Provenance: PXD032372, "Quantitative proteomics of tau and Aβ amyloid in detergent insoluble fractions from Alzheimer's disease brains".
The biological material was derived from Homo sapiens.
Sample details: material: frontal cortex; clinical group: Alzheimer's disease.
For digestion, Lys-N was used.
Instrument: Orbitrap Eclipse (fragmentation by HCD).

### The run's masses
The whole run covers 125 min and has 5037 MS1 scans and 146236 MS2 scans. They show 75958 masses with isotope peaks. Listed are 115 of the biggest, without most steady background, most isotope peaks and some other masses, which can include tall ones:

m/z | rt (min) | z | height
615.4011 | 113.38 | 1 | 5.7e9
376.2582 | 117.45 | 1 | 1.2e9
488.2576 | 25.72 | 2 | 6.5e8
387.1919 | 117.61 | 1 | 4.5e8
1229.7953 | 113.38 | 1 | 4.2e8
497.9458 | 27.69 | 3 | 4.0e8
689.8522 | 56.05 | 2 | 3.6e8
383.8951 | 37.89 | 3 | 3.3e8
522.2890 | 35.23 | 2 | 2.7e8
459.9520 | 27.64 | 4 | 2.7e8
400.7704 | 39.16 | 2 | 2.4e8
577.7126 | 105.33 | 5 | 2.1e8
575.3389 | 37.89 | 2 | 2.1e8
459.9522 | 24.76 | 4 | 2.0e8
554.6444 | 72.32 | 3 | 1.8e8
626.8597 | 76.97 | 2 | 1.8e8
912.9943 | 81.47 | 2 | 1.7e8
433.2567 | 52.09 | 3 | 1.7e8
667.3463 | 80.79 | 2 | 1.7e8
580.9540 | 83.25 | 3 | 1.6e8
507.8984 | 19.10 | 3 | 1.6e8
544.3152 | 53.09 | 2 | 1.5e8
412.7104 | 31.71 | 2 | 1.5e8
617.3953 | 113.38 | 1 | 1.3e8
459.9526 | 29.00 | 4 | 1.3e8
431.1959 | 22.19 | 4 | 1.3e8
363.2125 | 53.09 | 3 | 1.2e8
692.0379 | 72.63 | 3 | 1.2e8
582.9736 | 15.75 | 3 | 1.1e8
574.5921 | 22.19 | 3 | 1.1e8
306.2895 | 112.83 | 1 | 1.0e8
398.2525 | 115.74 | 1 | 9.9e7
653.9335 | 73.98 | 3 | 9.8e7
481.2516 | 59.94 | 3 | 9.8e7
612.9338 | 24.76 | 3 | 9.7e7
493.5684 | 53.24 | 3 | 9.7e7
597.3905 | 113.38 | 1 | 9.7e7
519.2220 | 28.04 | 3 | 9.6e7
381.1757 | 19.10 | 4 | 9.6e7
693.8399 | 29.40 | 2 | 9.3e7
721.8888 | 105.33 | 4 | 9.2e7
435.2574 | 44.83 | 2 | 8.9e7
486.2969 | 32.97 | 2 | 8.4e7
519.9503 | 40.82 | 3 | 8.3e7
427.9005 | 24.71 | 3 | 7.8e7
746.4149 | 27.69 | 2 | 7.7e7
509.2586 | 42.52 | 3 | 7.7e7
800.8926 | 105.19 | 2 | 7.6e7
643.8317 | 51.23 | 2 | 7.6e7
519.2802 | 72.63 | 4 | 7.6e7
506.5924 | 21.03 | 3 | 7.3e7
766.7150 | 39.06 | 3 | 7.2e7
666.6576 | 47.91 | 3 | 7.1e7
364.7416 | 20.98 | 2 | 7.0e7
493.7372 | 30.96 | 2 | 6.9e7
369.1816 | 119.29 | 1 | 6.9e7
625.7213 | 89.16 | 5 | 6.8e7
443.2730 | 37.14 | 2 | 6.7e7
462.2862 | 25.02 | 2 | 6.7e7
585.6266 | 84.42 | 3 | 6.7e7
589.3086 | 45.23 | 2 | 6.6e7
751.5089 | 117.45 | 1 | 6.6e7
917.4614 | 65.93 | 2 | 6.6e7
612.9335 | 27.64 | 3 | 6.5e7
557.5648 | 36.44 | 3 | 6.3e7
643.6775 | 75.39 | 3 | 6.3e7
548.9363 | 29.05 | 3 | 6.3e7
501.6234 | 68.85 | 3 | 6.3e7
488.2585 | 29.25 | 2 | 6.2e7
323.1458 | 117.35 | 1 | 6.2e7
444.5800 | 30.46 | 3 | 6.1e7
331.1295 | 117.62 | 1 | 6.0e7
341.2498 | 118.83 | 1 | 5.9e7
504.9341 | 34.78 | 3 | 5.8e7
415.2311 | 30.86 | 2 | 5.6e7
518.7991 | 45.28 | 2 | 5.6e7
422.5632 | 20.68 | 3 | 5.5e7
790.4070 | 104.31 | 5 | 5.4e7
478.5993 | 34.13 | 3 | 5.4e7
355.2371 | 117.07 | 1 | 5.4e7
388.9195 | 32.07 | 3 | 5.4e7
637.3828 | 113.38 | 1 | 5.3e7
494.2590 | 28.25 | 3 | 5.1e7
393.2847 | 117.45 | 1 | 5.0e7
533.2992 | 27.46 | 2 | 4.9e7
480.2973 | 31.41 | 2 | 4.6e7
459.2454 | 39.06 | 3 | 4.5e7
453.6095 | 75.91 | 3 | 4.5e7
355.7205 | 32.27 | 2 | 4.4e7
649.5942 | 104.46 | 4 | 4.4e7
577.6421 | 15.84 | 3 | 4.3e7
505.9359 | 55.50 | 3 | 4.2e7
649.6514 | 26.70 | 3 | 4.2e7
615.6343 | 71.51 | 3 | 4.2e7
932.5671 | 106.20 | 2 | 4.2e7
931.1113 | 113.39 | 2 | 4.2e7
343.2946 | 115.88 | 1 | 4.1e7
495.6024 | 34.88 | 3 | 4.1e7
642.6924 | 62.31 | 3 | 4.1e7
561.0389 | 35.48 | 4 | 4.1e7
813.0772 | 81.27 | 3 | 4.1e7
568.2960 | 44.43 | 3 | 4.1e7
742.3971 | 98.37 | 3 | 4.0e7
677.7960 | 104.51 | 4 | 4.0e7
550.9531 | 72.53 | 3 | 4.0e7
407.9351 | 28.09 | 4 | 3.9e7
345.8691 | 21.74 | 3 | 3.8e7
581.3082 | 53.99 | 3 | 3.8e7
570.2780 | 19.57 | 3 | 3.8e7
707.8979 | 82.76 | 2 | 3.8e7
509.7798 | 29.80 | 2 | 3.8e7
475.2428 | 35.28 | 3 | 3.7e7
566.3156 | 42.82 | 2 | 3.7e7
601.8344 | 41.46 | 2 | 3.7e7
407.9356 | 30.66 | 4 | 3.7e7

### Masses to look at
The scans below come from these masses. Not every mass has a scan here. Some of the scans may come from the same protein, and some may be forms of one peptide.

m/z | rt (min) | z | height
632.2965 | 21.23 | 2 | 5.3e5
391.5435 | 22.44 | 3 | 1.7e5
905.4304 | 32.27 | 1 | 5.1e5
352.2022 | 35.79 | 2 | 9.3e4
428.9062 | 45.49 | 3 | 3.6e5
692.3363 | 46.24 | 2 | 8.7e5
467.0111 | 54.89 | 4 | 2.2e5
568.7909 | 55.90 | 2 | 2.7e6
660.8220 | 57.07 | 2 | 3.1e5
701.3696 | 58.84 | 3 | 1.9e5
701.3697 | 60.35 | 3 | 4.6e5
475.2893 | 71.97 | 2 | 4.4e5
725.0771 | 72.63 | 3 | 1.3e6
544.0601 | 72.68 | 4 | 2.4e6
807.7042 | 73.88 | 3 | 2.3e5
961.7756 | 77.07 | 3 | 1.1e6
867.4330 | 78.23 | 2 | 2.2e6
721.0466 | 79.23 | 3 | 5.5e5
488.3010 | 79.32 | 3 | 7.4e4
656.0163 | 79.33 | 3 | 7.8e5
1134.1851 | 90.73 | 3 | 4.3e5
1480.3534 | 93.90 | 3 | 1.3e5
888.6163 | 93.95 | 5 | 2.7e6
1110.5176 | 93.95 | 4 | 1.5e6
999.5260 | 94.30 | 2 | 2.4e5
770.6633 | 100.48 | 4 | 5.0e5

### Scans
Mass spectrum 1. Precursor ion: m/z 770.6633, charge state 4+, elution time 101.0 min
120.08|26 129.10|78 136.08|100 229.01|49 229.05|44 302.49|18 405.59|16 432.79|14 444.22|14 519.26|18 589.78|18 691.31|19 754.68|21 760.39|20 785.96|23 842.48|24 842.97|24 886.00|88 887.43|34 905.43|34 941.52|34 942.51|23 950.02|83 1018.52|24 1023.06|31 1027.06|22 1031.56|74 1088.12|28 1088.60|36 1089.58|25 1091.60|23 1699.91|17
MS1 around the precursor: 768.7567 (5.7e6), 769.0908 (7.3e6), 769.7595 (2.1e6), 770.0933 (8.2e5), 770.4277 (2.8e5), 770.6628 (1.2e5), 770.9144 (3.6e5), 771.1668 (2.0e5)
Annotated peaks:
842.48: y15++
886.00: y16++
950.02: y17++
1031.56: y18++
1088.12: y19++
519.26: b4
691.31: b6
905.43: b8
1018.52: b9
941.52: y17-NH3++
1023.06: y18-NH3++
887.43: b8-H2O
444.22: b8-H2O++
120.08: immonium F
136.08: immonium Y
Peptide call: KFQDGDLTLYQSNTILRHLGRTLGLYG (fairly confident)

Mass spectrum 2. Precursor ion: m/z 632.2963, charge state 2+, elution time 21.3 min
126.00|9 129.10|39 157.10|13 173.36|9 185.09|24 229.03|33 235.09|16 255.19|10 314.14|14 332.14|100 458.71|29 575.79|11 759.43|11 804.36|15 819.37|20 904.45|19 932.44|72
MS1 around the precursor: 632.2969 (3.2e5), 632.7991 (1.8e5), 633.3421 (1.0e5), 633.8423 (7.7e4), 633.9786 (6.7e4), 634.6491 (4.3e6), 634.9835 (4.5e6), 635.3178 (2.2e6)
Annotated peaks:
235.09: y2
332.14: y3
819.37: b7
932.44: b8
314.14: y3-H2O
904.45: a8
157.10: int PS-CO
185.09: int PS
Peptide call: KSAC[Carbamidomethyl]KEDIPSE (fairly confident)

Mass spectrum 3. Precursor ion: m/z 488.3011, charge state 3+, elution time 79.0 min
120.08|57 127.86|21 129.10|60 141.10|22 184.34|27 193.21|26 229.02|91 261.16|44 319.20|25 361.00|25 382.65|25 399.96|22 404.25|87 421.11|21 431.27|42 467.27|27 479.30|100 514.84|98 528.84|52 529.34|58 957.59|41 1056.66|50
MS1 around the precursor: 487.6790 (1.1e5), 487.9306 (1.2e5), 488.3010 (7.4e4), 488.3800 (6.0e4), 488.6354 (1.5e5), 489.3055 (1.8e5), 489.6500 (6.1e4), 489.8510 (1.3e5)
Annotated peaks: none made
Peptide call: no peptide assigned

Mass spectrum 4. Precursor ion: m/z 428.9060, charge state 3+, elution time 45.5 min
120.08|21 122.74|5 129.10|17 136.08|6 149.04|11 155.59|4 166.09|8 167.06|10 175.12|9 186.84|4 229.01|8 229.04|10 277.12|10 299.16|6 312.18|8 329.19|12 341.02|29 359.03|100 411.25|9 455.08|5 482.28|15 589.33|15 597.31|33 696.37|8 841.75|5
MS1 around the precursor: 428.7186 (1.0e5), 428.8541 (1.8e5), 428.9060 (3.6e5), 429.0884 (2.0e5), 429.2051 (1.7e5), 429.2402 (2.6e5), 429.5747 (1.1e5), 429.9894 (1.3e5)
Annotated peaks:
175.12: y1
312.18: y2
411.25: y3
482.28: y4
597.31: y5
299.16: y5++
696.37: y6
589.33: b5
120.08: immonium F
Peptide call: KFELAVDAVHR (confident)

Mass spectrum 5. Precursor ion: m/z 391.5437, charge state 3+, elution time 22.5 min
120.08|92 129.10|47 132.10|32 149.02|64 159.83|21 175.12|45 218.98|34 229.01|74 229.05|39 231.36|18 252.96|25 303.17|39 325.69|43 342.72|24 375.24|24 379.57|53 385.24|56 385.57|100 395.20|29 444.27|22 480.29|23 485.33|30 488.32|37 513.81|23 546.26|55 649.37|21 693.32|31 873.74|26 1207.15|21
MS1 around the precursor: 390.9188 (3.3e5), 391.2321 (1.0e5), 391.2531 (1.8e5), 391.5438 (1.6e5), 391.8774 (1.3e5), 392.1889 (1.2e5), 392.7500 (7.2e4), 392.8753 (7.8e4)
Annotated peaks:
175.12: y1
303.17: y3
546.26: y6
693.32: y7
480.29: b4
395.20: y8-NH3++
120.08: immonium F
Peptide call: KTHIFGADGAR (fairly confident)

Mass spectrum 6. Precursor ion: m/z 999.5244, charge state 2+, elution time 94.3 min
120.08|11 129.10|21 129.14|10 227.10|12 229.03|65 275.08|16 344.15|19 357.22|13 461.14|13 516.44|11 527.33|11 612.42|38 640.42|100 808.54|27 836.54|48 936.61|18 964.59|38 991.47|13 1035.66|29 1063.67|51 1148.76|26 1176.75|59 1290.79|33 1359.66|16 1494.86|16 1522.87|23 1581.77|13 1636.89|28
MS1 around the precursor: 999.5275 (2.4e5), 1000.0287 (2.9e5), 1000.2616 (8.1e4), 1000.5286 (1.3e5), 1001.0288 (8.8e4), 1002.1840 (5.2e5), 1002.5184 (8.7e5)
Annotated peaks:
527.33: b5
640.42: b6
836.54: b8
964.59: b10
1063.67: b11
1176.75: b12
1290.79: b13
1636.89: b16
344.15: y4-H2O
612.42: a6
808.54: a8
936.61: a10
1035.66: a11
275.08: int NC[Carbamidomethyl]
461.14: int NC[Carbamidomethyl]AD
Peptide call: RISLGLPVGAVINC[Carbamidomethyl]ADNTGA (fairly confident)

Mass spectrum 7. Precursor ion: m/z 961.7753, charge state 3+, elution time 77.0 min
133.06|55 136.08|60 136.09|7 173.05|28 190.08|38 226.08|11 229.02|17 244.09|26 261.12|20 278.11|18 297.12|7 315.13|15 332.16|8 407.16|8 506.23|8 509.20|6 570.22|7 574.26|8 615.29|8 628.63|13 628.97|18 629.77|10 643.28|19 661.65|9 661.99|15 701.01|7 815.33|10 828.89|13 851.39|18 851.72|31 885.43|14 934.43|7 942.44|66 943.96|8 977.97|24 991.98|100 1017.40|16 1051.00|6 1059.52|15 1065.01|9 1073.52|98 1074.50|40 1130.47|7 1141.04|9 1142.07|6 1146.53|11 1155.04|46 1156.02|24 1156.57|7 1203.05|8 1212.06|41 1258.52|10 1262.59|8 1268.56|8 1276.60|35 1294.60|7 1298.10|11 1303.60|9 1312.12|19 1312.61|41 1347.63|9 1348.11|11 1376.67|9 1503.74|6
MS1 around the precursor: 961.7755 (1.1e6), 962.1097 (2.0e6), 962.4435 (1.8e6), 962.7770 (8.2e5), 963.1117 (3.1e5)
Annotated peaks:
133.06: y1
190.08: y2
261.12: y3
332.16: y4
506.23: b5
643.28: b6
815.33: b8
1017.40: b10
509.20: b10++
1130.47: b11
1258.52: b12
629.77: b12++
828.89: b15++
885.43: b16++
942.44: b17++
991.98: b18++
1073.52: b19++
1155.04: b20++
1212.06: b21++
1276.60: b22++
1312.12: b23++
1347.63: b24++
173.05: y2-NH3
244.09: y3-NH3
315.13: y4-NH3
1065.01: b19-NH3++
1146.53: b20-NH3++
1203.05: b21-H2O++
1303.60: b23-NH3++
615.29: a6
278.11: int YN
407.16: int YNE
570.22: int YYNE
136.08: immonium Y
1312.61: b23++ isotope
Peptide call: PTGSYHGDSDLQLERINVYYNEAAGN (confident)

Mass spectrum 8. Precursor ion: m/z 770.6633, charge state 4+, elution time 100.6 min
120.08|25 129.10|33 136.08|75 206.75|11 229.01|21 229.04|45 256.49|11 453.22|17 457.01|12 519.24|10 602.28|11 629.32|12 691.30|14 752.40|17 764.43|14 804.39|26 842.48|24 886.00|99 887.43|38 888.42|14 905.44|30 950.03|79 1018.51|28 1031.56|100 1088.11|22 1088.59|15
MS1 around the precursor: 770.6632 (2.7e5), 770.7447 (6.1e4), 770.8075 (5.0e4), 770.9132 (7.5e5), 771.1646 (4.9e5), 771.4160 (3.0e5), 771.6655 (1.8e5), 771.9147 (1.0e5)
Same precursor as scan 1 and at about the same time. Shared peaks include scan 1's b6, b8, b9, y15++, y16++, y17++, y18++ and y19++.
Annotated peaks:
842.48: y15++
886.00: y16++
950.03: y17++
1031.56: y18++
1088.11: y19++
691.30: b6
804.39: b7
905.44: b8
453.22: b8++
1018.51: b9
887.43: b8-H2O
888.42: b8-NH3
120.08: immonium F
136.08: immonium Y
Peptide call: KFQDGDLTLYQSNTILRHLGRTLGLYG (fairly confident)

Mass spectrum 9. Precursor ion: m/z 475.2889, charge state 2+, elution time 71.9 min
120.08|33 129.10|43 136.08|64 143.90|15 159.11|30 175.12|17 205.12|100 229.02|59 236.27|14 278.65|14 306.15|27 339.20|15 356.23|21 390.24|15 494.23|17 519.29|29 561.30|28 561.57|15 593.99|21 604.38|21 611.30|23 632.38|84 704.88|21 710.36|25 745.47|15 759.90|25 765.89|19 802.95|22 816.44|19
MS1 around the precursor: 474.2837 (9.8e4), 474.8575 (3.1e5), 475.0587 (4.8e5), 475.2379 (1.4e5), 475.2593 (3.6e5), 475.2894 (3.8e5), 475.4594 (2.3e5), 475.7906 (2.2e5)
Annotated peaks:
205.12: y2
356.23: b3
519.29: b4
632.38: b5
339.20: b3-NH3
604.38: a5
136.08: immonium Y
Peptide call: KNLYIISV (confident)

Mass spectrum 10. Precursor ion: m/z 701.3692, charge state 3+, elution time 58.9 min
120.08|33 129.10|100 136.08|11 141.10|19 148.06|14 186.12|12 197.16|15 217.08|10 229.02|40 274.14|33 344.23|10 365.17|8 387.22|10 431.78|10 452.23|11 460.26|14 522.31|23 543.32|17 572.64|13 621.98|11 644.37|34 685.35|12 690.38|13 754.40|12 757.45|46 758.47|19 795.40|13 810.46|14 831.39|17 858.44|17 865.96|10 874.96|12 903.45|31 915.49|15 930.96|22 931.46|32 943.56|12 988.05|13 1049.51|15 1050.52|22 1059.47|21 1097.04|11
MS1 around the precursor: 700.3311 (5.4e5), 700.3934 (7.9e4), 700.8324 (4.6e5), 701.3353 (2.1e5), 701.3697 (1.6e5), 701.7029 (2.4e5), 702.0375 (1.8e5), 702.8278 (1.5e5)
Annotated peaks:
274.14: y3
387.22: y4
543.32: y5
644.37: y6
757.45: y7
522.31: y9++
930.96: y16++
1059.47: b9
858.44: b14++
931.46: y16++ isotope
Peptide call: KISEEDELDTK[Carbamidomethyl]LTRIPSA (tentative)

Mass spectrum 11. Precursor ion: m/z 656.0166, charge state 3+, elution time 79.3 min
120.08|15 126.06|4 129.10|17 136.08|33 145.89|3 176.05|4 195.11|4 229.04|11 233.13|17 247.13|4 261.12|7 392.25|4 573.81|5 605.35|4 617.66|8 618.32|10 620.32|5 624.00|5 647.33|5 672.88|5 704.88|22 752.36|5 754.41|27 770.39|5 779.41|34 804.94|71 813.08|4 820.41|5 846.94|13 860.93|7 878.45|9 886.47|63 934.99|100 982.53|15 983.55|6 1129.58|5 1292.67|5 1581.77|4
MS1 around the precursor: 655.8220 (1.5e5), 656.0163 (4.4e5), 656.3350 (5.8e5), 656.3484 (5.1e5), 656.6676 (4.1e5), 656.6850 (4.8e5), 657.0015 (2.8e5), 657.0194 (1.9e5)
Annotated peaks:
647.33: y6
573.81: y10++
704.88: y12++
754.41: y13++
804.94: y14++
886.47: y15++
934.99: y16++
195.11: b2
820.41: b7
846.94: b14++
982.53: y9-NH3
1129.58: y10-NH3
1292.67: y11-NH3
233.13: int PY-CO
261.12: int PY
120.08: immonium F
136.08: immonium Y
Peptide call: PPYTVVYFPVRGRC[Carbamidomethyl]AAL (confident)

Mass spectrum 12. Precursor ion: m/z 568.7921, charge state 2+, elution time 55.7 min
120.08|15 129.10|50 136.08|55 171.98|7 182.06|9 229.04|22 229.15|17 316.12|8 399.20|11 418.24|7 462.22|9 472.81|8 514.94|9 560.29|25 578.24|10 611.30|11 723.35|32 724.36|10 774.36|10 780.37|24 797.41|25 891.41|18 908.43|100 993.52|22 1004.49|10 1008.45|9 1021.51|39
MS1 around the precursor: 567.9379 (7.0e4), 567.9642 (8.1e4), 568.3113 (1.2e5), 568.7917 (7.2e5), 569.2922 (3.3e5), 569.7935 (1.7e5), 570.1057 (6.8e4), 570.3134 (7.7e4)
Annotated peaks:
229.15: y2
560.29: b5
723.35: b6
780.37: b7
908.43: b8
1021.51: b9
891.41: b8-NH3
1004.49: b9-NH3
993.52: a9
136.08: immonium Y
Peptide call: KASC[Carbamidomethyl]LYGQLP (confident)

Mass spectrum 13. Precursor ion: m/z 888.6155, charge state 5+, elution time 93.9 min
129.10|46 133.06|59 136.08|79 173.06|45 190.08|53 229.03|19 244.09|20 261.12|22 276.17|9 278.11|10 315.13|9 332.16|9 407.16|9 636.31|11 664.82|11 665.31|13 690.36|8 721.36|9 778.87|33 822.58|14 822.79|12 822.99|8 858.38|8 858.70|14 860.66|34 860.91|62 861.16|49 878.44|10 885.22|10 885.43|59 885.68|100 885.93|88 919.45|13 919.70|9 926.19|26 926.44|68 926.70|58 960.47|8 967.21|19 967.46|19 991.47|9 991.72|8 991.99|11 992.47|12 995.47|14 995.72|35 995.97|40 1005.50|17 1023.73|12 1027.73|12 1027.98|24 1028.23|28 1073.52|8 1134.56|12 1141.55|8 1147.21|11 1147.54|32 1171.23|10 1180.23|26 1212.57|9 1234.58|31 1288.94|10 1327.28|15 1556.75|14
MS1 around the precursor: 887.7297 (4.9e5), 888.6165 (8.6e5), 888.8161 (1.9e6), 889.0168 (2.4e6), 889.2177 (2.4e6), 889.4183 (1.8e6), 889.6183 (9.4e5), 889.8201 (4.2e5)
Compared with scan 7, the neutral mass is about 1555.74 Da heavier. Recurring here: that scan's y1, y2, y3 and y4.
Annotated peaks:
133.06: y1
190.08: y2
261.12: y3
332.16: y4
276.17: b2
690.36: b5
1005.50: b8
1134.56: b9
636.31: b10++
664.82: b11++
721.36: b12++
1556.75: b13
778.87: b13++
858.38: b23+++
1147.21: b30+++
1180.23: b31+++
1234.58: b32+++
1288.94: b33+++
173.06: y2-NH3
244.09: y3-NH3
315.13: y4-NH3
885.22: parent-NH3^5
407.16: int YNE
136.08: immonium Y
665.31: b11++ isotope
1147.54: b30+++ isotope
Peptide call: KFWEVISDEHGIDPTGSYHGDSDLQLERINVYYNEAAGN (fairly confident)

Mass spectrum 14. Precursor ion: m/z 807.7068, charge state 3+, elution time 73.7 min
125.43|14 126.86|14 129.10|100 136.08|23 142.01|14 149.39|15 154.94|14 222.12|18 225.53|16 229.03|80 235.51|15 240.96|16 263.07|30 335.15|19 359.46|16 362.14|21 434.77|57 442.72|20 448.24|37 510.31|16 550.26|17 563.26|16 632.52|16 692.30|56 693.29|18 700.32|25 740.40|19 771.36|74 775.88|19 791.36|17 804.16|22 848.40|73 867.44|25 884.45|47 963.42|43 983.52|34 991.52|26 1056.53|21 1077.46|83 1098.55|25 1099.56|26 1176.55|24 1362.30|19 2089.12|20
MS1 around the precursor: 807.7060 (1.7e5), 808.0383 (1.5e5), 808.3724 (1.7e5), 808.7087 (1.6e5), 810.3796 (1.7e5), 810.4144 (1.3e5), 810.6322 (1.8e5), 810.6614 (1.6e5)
Annotated peaks:
335.15: y2
448.24: y3
563.26: y4
692.30: y5
791.36: y6
848.40: y7
963.42: y8
1077.46: y9
1176.55: y10
700.32: b6
771.36: b7
884.45: b8
442.72: b8++
983.52: b9
1098.55: b10
263.07: int DM[Oxidation]
362.14: int VDM[Oxidation]
1099.56: b10 isotope
Peptide call: KDQQEAALVDM[Oxidation]VNDGVEDLRC[Carbamidomethyl] (confident)

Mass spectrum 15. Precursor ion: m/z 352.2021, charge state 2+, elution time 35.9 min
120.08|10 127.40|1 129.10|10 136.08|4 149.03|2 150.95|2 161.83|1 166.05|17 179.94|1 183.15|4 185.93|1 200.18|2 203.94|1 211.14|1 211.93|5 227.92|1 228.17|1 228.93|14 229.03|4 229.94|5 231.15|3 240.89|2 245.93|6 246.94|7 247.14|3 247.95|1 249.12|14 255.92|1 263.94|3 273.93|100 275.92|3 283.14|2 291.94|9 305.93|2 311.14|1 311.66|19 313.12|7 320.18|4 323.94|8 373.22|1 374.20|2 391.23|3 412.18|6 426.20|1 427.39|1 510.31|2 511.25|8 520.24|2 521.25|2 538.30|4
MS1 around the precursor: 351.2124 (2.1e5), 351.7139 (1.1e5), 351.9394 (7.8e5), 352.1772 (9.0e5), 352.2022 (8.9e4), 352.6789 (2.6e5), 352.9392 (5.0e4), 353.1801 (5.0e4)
Annotated peaks: none made
Peptide call: no peptide assigned

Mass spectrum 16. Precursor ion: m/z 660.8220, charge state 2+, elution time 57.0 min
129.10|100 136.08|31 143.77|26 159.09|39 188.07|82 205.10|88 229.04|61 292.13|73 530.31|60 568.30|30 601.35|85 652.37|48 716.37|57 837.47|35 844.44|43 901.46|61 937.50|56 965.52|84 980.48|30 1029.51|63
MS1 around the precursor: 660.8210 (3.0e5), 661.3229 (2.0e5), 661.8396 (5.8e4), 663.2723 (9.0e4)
Annotated peaks:
205.10: y1
292.13: y2
530.31: b4
601.35: b5
716.37: b6
844.44: b7
901.46: b8
1029.51: b9
965.52: b9-CH4SO
159.09: immonium W
Peptide call: RM[Oxidation]LLADQGQSW (confident)

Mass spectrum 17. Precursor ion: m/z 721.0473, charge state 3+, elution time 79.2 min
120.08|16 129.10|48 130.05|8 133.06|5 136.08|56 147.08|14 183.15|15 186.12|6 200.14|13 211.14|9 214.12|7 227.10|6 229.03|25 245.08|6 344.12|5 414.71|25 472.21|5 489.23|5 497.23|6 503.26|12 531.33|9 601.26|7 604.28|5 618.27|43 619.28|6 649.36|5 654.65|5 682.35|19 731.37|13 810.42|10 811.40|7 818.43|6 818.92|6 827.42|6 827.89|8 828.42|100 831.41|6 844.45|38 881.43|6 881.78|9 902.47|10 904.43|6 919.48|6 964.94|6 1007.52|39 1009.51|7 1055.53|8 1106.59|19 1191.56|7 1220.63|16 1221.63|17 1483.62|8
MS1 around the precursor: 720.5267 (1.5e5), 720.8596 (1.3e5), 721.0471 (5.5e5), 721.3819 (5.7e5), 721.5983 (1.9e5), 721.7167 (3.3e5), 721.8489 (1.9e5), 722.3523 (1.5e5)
Annotated peaks:
147.08: y1
503.26: y5
731.37: y7
828.42: y8
414.71: y8++
1055.53: y10
200.14: b2
531.33: b5
844.45: b8
1007.52: b9
1106.59: b10
1220.63: b11
130.05: y1-NH3
601.26: y6-NH3
811.40: y8-NH3
827.42: b8-NH3
183.15: int LP-CO
186.12: int GK
211.14: int LP
214.12: int VN
227.10: int PE
344.12: int N[Deamidated]GNG
489.23: int PEYV
120.08: immonium F
136.08: immonium Y
1221.63: b11 isotope
Peptide call: KAFLASPEYVNLPIN[Deamidated]GNGKQ (fairly confident)

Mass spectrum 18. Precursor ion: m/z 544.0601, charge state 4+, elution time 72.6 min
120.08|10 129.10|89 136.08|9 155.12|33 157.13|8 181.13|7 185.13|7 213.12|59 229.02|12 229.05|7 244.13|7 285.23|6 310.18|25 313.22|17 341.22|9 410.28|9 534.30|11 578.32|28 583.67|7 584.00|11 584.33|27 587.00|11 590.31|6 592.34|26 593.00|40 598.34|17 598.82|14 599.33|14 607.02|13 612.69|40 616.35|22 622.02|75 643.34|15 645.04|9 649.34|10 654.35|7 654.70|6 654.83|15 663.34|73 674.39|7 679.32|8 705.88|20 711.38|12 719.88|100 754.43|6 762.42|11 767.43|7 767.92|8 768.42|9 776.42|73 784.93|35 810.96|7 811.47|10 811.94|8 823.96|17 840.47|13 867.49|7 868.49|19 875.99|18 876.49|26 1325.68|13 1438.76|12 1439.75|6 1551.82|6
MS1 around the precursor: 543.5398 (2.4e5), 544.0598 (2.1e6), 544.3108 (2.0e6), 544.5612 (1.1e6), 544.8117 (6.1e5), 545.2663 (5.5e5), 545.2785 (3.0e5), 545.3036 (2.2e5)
Annotated peaks:
213.12: y2
310.18: y3
244.13: b2
534.30: b9++
598.82: b10++
1325.68: b11
663.34: b11++
1438.76: b12
719.88: b12++
1551.82: b13
776.42: b13++
840.47: b14++
598.34: b15+++
622.02: b16+++
590.31: b10-NH3++
654.83: b11-NH3++
711.38: b12-NH3++
767.43: b13-H2O++
157.13: int LA-CO
185.13: int LA
313.22: int KLA
410.28: int KLAP
767.92: b13-H2O++ isotope
768.42: b13-H2O++ 2nd isotope
Peptide call: KDIIRQPSEEEIIKLAPPP (confident)

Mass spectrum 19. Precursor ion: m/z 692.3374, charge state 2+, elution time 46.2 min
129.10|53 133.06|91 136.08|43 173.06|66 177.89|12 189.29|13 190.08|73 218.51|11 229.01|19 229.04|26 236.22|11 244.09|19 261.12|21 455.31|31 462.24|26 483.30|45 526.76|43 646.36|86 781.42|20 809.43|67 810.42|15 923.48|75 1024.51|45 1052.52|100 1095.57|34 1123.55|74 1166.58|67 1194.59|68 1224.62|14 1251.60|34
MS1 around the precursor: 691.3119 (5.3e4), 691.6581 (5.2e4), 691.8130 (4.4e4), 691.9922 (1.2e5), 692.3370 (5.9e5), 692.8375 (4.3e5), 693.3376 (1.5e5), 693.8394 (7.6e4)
Against scan 7, the neutral mass is about 1499.64 Da lighter. Recurring here: that scan's y1, y2 and y3. Shifted by that mass, divided by the ion's charge: scan 7's b21++ to 462.24 (b7++ here), b22++ to 526.76 (b8++ here).
Annotated peaks:
133.06: y1
190.08: y2
261.12: y3
483.30: b4
646.36: b5
809.43: b6
923.48: b7
462.24: b7++
1052.52: b8
526.76: b8++
1123.55: b9
1194.59: b10
1251.60: b11
173.06: y2-NH3
244.09: y3-NH3
455.31: a4
1024.51: a8
136.08: immonium Y
Peptide call: RINVYYNEAAGN (confident)

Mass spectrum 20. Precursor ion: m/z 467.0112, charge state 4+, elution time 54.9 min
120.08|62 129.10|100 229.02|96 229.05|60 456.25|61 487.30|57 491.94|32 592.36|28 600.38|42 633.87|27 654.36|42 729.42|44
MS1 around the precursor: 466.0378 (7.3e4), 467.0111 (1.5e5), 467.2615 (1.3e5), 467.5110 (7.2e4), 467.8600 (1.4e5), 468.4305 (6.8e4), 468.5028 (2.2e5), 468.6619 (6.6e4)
Annotated peaks:
487.30: y5
600.38: y6
729.42: y7
456.25: b8++
654.36: int PGRTLE
Peptide call: KEPGRTLEPQELARIAG (fairly confident)

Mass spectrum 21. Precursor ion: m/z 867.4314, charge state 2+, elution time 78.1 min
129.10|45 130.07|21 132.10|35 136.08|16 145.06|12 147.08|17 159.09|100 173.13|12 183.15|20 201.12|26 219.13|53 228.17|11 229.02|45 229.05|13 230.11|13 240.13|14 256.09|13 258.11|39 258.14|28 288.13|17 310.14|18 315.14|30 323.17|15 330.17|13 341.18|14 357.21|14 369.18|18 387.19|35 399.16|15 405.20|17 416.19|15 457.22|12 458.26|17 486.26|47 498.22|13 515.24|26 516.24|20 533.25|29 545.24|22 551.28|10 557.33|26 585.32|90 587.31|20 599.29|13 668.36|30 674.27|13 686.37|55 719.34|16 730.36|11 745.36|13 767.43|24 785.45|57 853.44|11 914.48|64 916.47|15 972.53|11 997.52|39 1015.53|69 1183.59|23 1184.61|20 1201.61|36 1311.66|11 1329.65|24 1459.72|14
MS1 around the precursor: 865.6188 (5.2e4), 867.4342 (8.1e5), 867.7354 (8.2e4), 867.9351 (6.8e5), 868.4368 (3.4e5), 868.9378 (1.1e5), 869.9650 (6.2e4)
Annotated peaks:
132.10: y1
219.13: y2
405.20: y4
533.25: y5
719.34: y6
258.14: b2
387.19: b3
486.26: b4
585.32: b5
686.37: b6
785.45: b7
914.48: b8
1015.53: b9
1201.61: b10
1329.65: b11
201.12: y2-H2O
515.24: y5-H2O
240.13: b2-H2O
369.18: b3-H2O
668.36: b6-H2O
767.43: b7-H2O
997.52: b9-H2O
1183.59: b10-H2O
1311.66: b11-H2O
458.26: a4
557.33: a5
145.06: int GS
230.11: int QE-CO
258.11: int QE
288.13: int TW
315.14: int WQ
330.17: int TVE
416.19: int TWQ
545.24: int ETWQ
159.09: immonium W
Peptide call: KEEVVTVETWQEGSL (confident)

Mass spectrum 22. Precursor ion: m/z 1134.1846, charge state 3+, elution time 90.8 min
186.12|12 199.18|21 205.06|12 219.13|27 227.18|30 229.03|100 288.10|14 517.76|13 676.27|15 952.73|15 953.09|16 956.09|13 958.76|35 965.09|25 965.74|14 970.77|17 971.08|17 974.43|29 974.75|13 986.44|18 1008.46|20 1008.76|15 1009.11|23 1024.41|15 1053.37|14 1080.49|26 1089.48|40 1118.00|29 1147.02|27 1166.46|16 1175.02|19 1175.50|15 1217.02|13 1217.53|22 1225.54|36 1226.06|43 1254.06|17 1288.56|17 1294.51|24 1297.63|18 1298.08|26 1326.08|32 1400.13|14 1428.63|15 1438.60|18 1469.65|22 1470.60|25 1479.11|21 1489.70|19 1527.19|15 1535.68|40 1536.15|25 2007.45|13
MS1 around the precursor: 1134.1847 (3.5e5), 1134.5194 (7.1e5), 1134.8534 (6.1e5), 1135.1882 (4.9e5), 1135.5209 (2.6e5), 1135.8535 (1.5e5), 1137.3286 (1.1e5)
Annotated peaks:
219.13: y2
186.12: b1
1053.37: b8
1166.46: b9
1294.51: b10
676.27: b11++
1089.48: b18++
1118.00: b19++
1175.02: b21++
1225.54: b22++
1254.06: b23++
1326.08: b25++
1080.49: b18-H2O++
1217.02: b22-NH3++
1288.56: b24-H2O++
1217.53: b22-NH3++ isotope
Peptide call: [Carbamidomethyl]-KESESC[Carbamidomethyl]DC[Carbamidomethyl]LQGFQLTHSLGGGTGSGM[Oxidation]GTLLIS (doubtful)

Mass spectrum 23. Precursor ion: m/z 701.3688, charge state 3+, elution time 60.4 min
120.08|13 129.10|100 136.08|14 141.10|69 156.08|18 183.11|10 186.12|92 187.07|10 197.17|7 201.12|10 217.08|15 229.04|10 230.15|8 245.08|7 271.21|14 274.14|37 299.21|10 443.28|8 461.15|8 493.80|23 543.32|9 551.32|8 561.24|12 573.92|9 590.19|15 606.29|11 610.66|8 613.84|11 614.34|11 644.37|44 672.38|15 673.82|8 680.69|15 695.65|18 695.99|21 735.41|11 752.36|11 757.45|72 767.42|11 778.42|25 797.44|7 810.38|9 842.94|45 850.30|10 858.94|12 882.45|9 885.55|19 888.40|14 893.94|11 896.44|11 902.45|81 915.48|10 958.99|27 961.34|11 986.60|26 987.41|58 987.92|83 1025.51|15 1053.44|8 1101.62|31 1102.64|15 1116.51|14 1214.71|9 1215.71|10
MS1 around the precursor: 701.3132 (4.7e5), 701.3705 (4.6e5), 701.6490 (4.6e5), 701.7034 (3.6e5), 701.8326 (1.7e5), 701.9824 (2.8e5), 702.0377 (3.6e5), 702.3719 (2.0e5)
Annotated peaks:
274.14: y3
543.32: y5
644.37: y6
757.45: y7
885.55: y8
443.28: y8++
986.60: y9
493.80: y9++
1101.62: y10
551.32: y10++
1214.71: y11
672.38: y12++
858.94: y15++
902.45: y16++
958.99: y17++
186.12: b1
299.21: b2
888.40: b7
1116.51: b9
893.94: y16-NH3++
141.10: b2-H2O++
271.21: a2
183.11: int IS-H2O
201.12: int IS
217.08: int SE
230.15: int TK
245.08: int ED
461.15: int SEED
1215.71: y11 isotope
Peptide call: [Carbamidomethyl]-KISEEDELDTKLTRIPSA (tentative); K[Carbamidomethyl]ISEEDELDTKLTRIPSA (doubtful)
The fragments leave the site open.

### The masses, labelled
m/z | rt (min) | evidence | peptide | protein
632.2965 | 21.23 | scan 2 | KSAC[Carbamidomethyl]KEDIPSE | PEA15
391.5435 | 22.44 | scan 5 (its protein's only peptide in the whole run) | KTHIFGADGAR | NUBPL (rests on one peptide)
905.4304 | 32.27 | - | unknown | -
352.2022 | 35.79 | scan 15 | unknown | -
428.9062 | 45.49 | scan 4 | KFELAVDAVHR | ATXN2L
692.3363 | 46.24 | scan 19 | RINVYYNEAAGN | TUBB2A
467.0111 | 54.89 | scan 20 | KEPGRTLEPQELARIAG | ATXN2L
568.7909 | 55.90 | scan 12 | KASC[Carbamidomethyl]LYGQLP | GSTP1
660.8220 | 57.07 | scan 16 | RM[Oxidation]LLADQGQSW | GSTP1
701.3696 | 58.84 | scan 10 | KISEEDELDTK[Carbamidomethyl]LTRIPSA (only a guess) | PEA15, if the peptide is right
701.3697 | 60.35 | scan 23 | [Carbamidomethyl]-KISEEDELDTKLTRIPSA (site uncertain) | PEA15
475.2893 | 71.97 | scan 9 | KNLYIISV | RPL23
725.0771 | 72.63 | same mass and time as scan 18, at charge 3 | KDIIRQPSEEEIIKLAPPP | PEA15
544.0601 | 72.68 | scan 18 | KDIIRQPSEEEIIKLAPPP | PEA15
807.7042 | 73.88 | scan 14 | KDQQEAALVDM[Oxidation]VNDGVEDLRC[Carbamidomethyl] | GSTP1
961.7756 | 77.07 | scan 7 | PTGSYHGDSDLQLERINVYYNEAAGN | TUBB2A
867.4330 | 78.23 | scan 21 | KEEVVTVETWQEGSL | GSTP1
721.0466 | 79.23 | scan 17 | KAFLASPEYVNLPIN[Deamidated]GNGKQ | GSTP1
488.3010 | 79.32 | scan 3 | unknown | -
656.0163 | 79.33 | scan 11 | PPYTVVYFPVRGRC[Carbamidomethyl]AAL | GSTP1
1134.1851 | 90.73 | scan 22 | [Carbamidomethyl]-KESESC[Carbamidomethyl]DC[Carbamidomethyl]LQGFQLTHSLGGGTGSGM[Oxidation]GTLLIS (only a guess) | TUBB2A (or a close relative), if the peptide is right
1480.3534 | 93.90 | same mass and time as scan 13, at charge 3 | KFWEVISDEHGIDPTGSYHGDSDLQLERINVYYNEAAGN | TUBB2A
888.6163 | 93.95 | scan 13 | KFWEVISDEHGIDPTGSYHGDSDLQLERINVYYNEAAGN | TUBB2A
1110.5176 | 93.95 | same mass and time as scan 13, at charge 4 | KFWEVISDEHGIDPTGSYHGDSDLQLERINVYYNEAAGN | TUBB2A
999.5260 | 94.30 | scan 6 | RISLGLPVGAVINC[Carbamidomethyl]ADNTGA | RPL23
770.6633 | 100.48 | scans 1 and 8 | KFQDGDLTLYQSNTILRHLGRTLGLYG | GSTP1

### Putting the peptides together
- Scans 1, 8, 11, 12, 14, 16, 17 and 21: 7 peptides of Glutathione S-transferase P (GSTP1, P09211). These scans cover residues 2-102 and 191-210 of its 210 residues.
- Scans 2, 18 and 23: 3 peptides of Astrocytic phosphoprotein PEA-15 (PEA15, Q15121). These scans cover residues 24-34, 88-105 and 109-127 of its 130 residues. Scan 10 may belong here too.
- Scans 4 and 20: 2 peptides of Ataxin-2-like protein (ATXN2L, Q8WWM7). These scans cover residues 155-165 and 512-528 of its 1075 residues.
- Scans 6 and 9: 2 peptides of Large ribosomal subunit protein uL14 (RPL23, P62829). These scans cover residues 15-42 of its 140 residues.
- Scans 7, 13 and 19: 3 peptides of Tubulin beta-2A chain (TUBB2A, Q13885). These scans cover residues 19-57 of its 445 residues. Scan 22 may belong here too.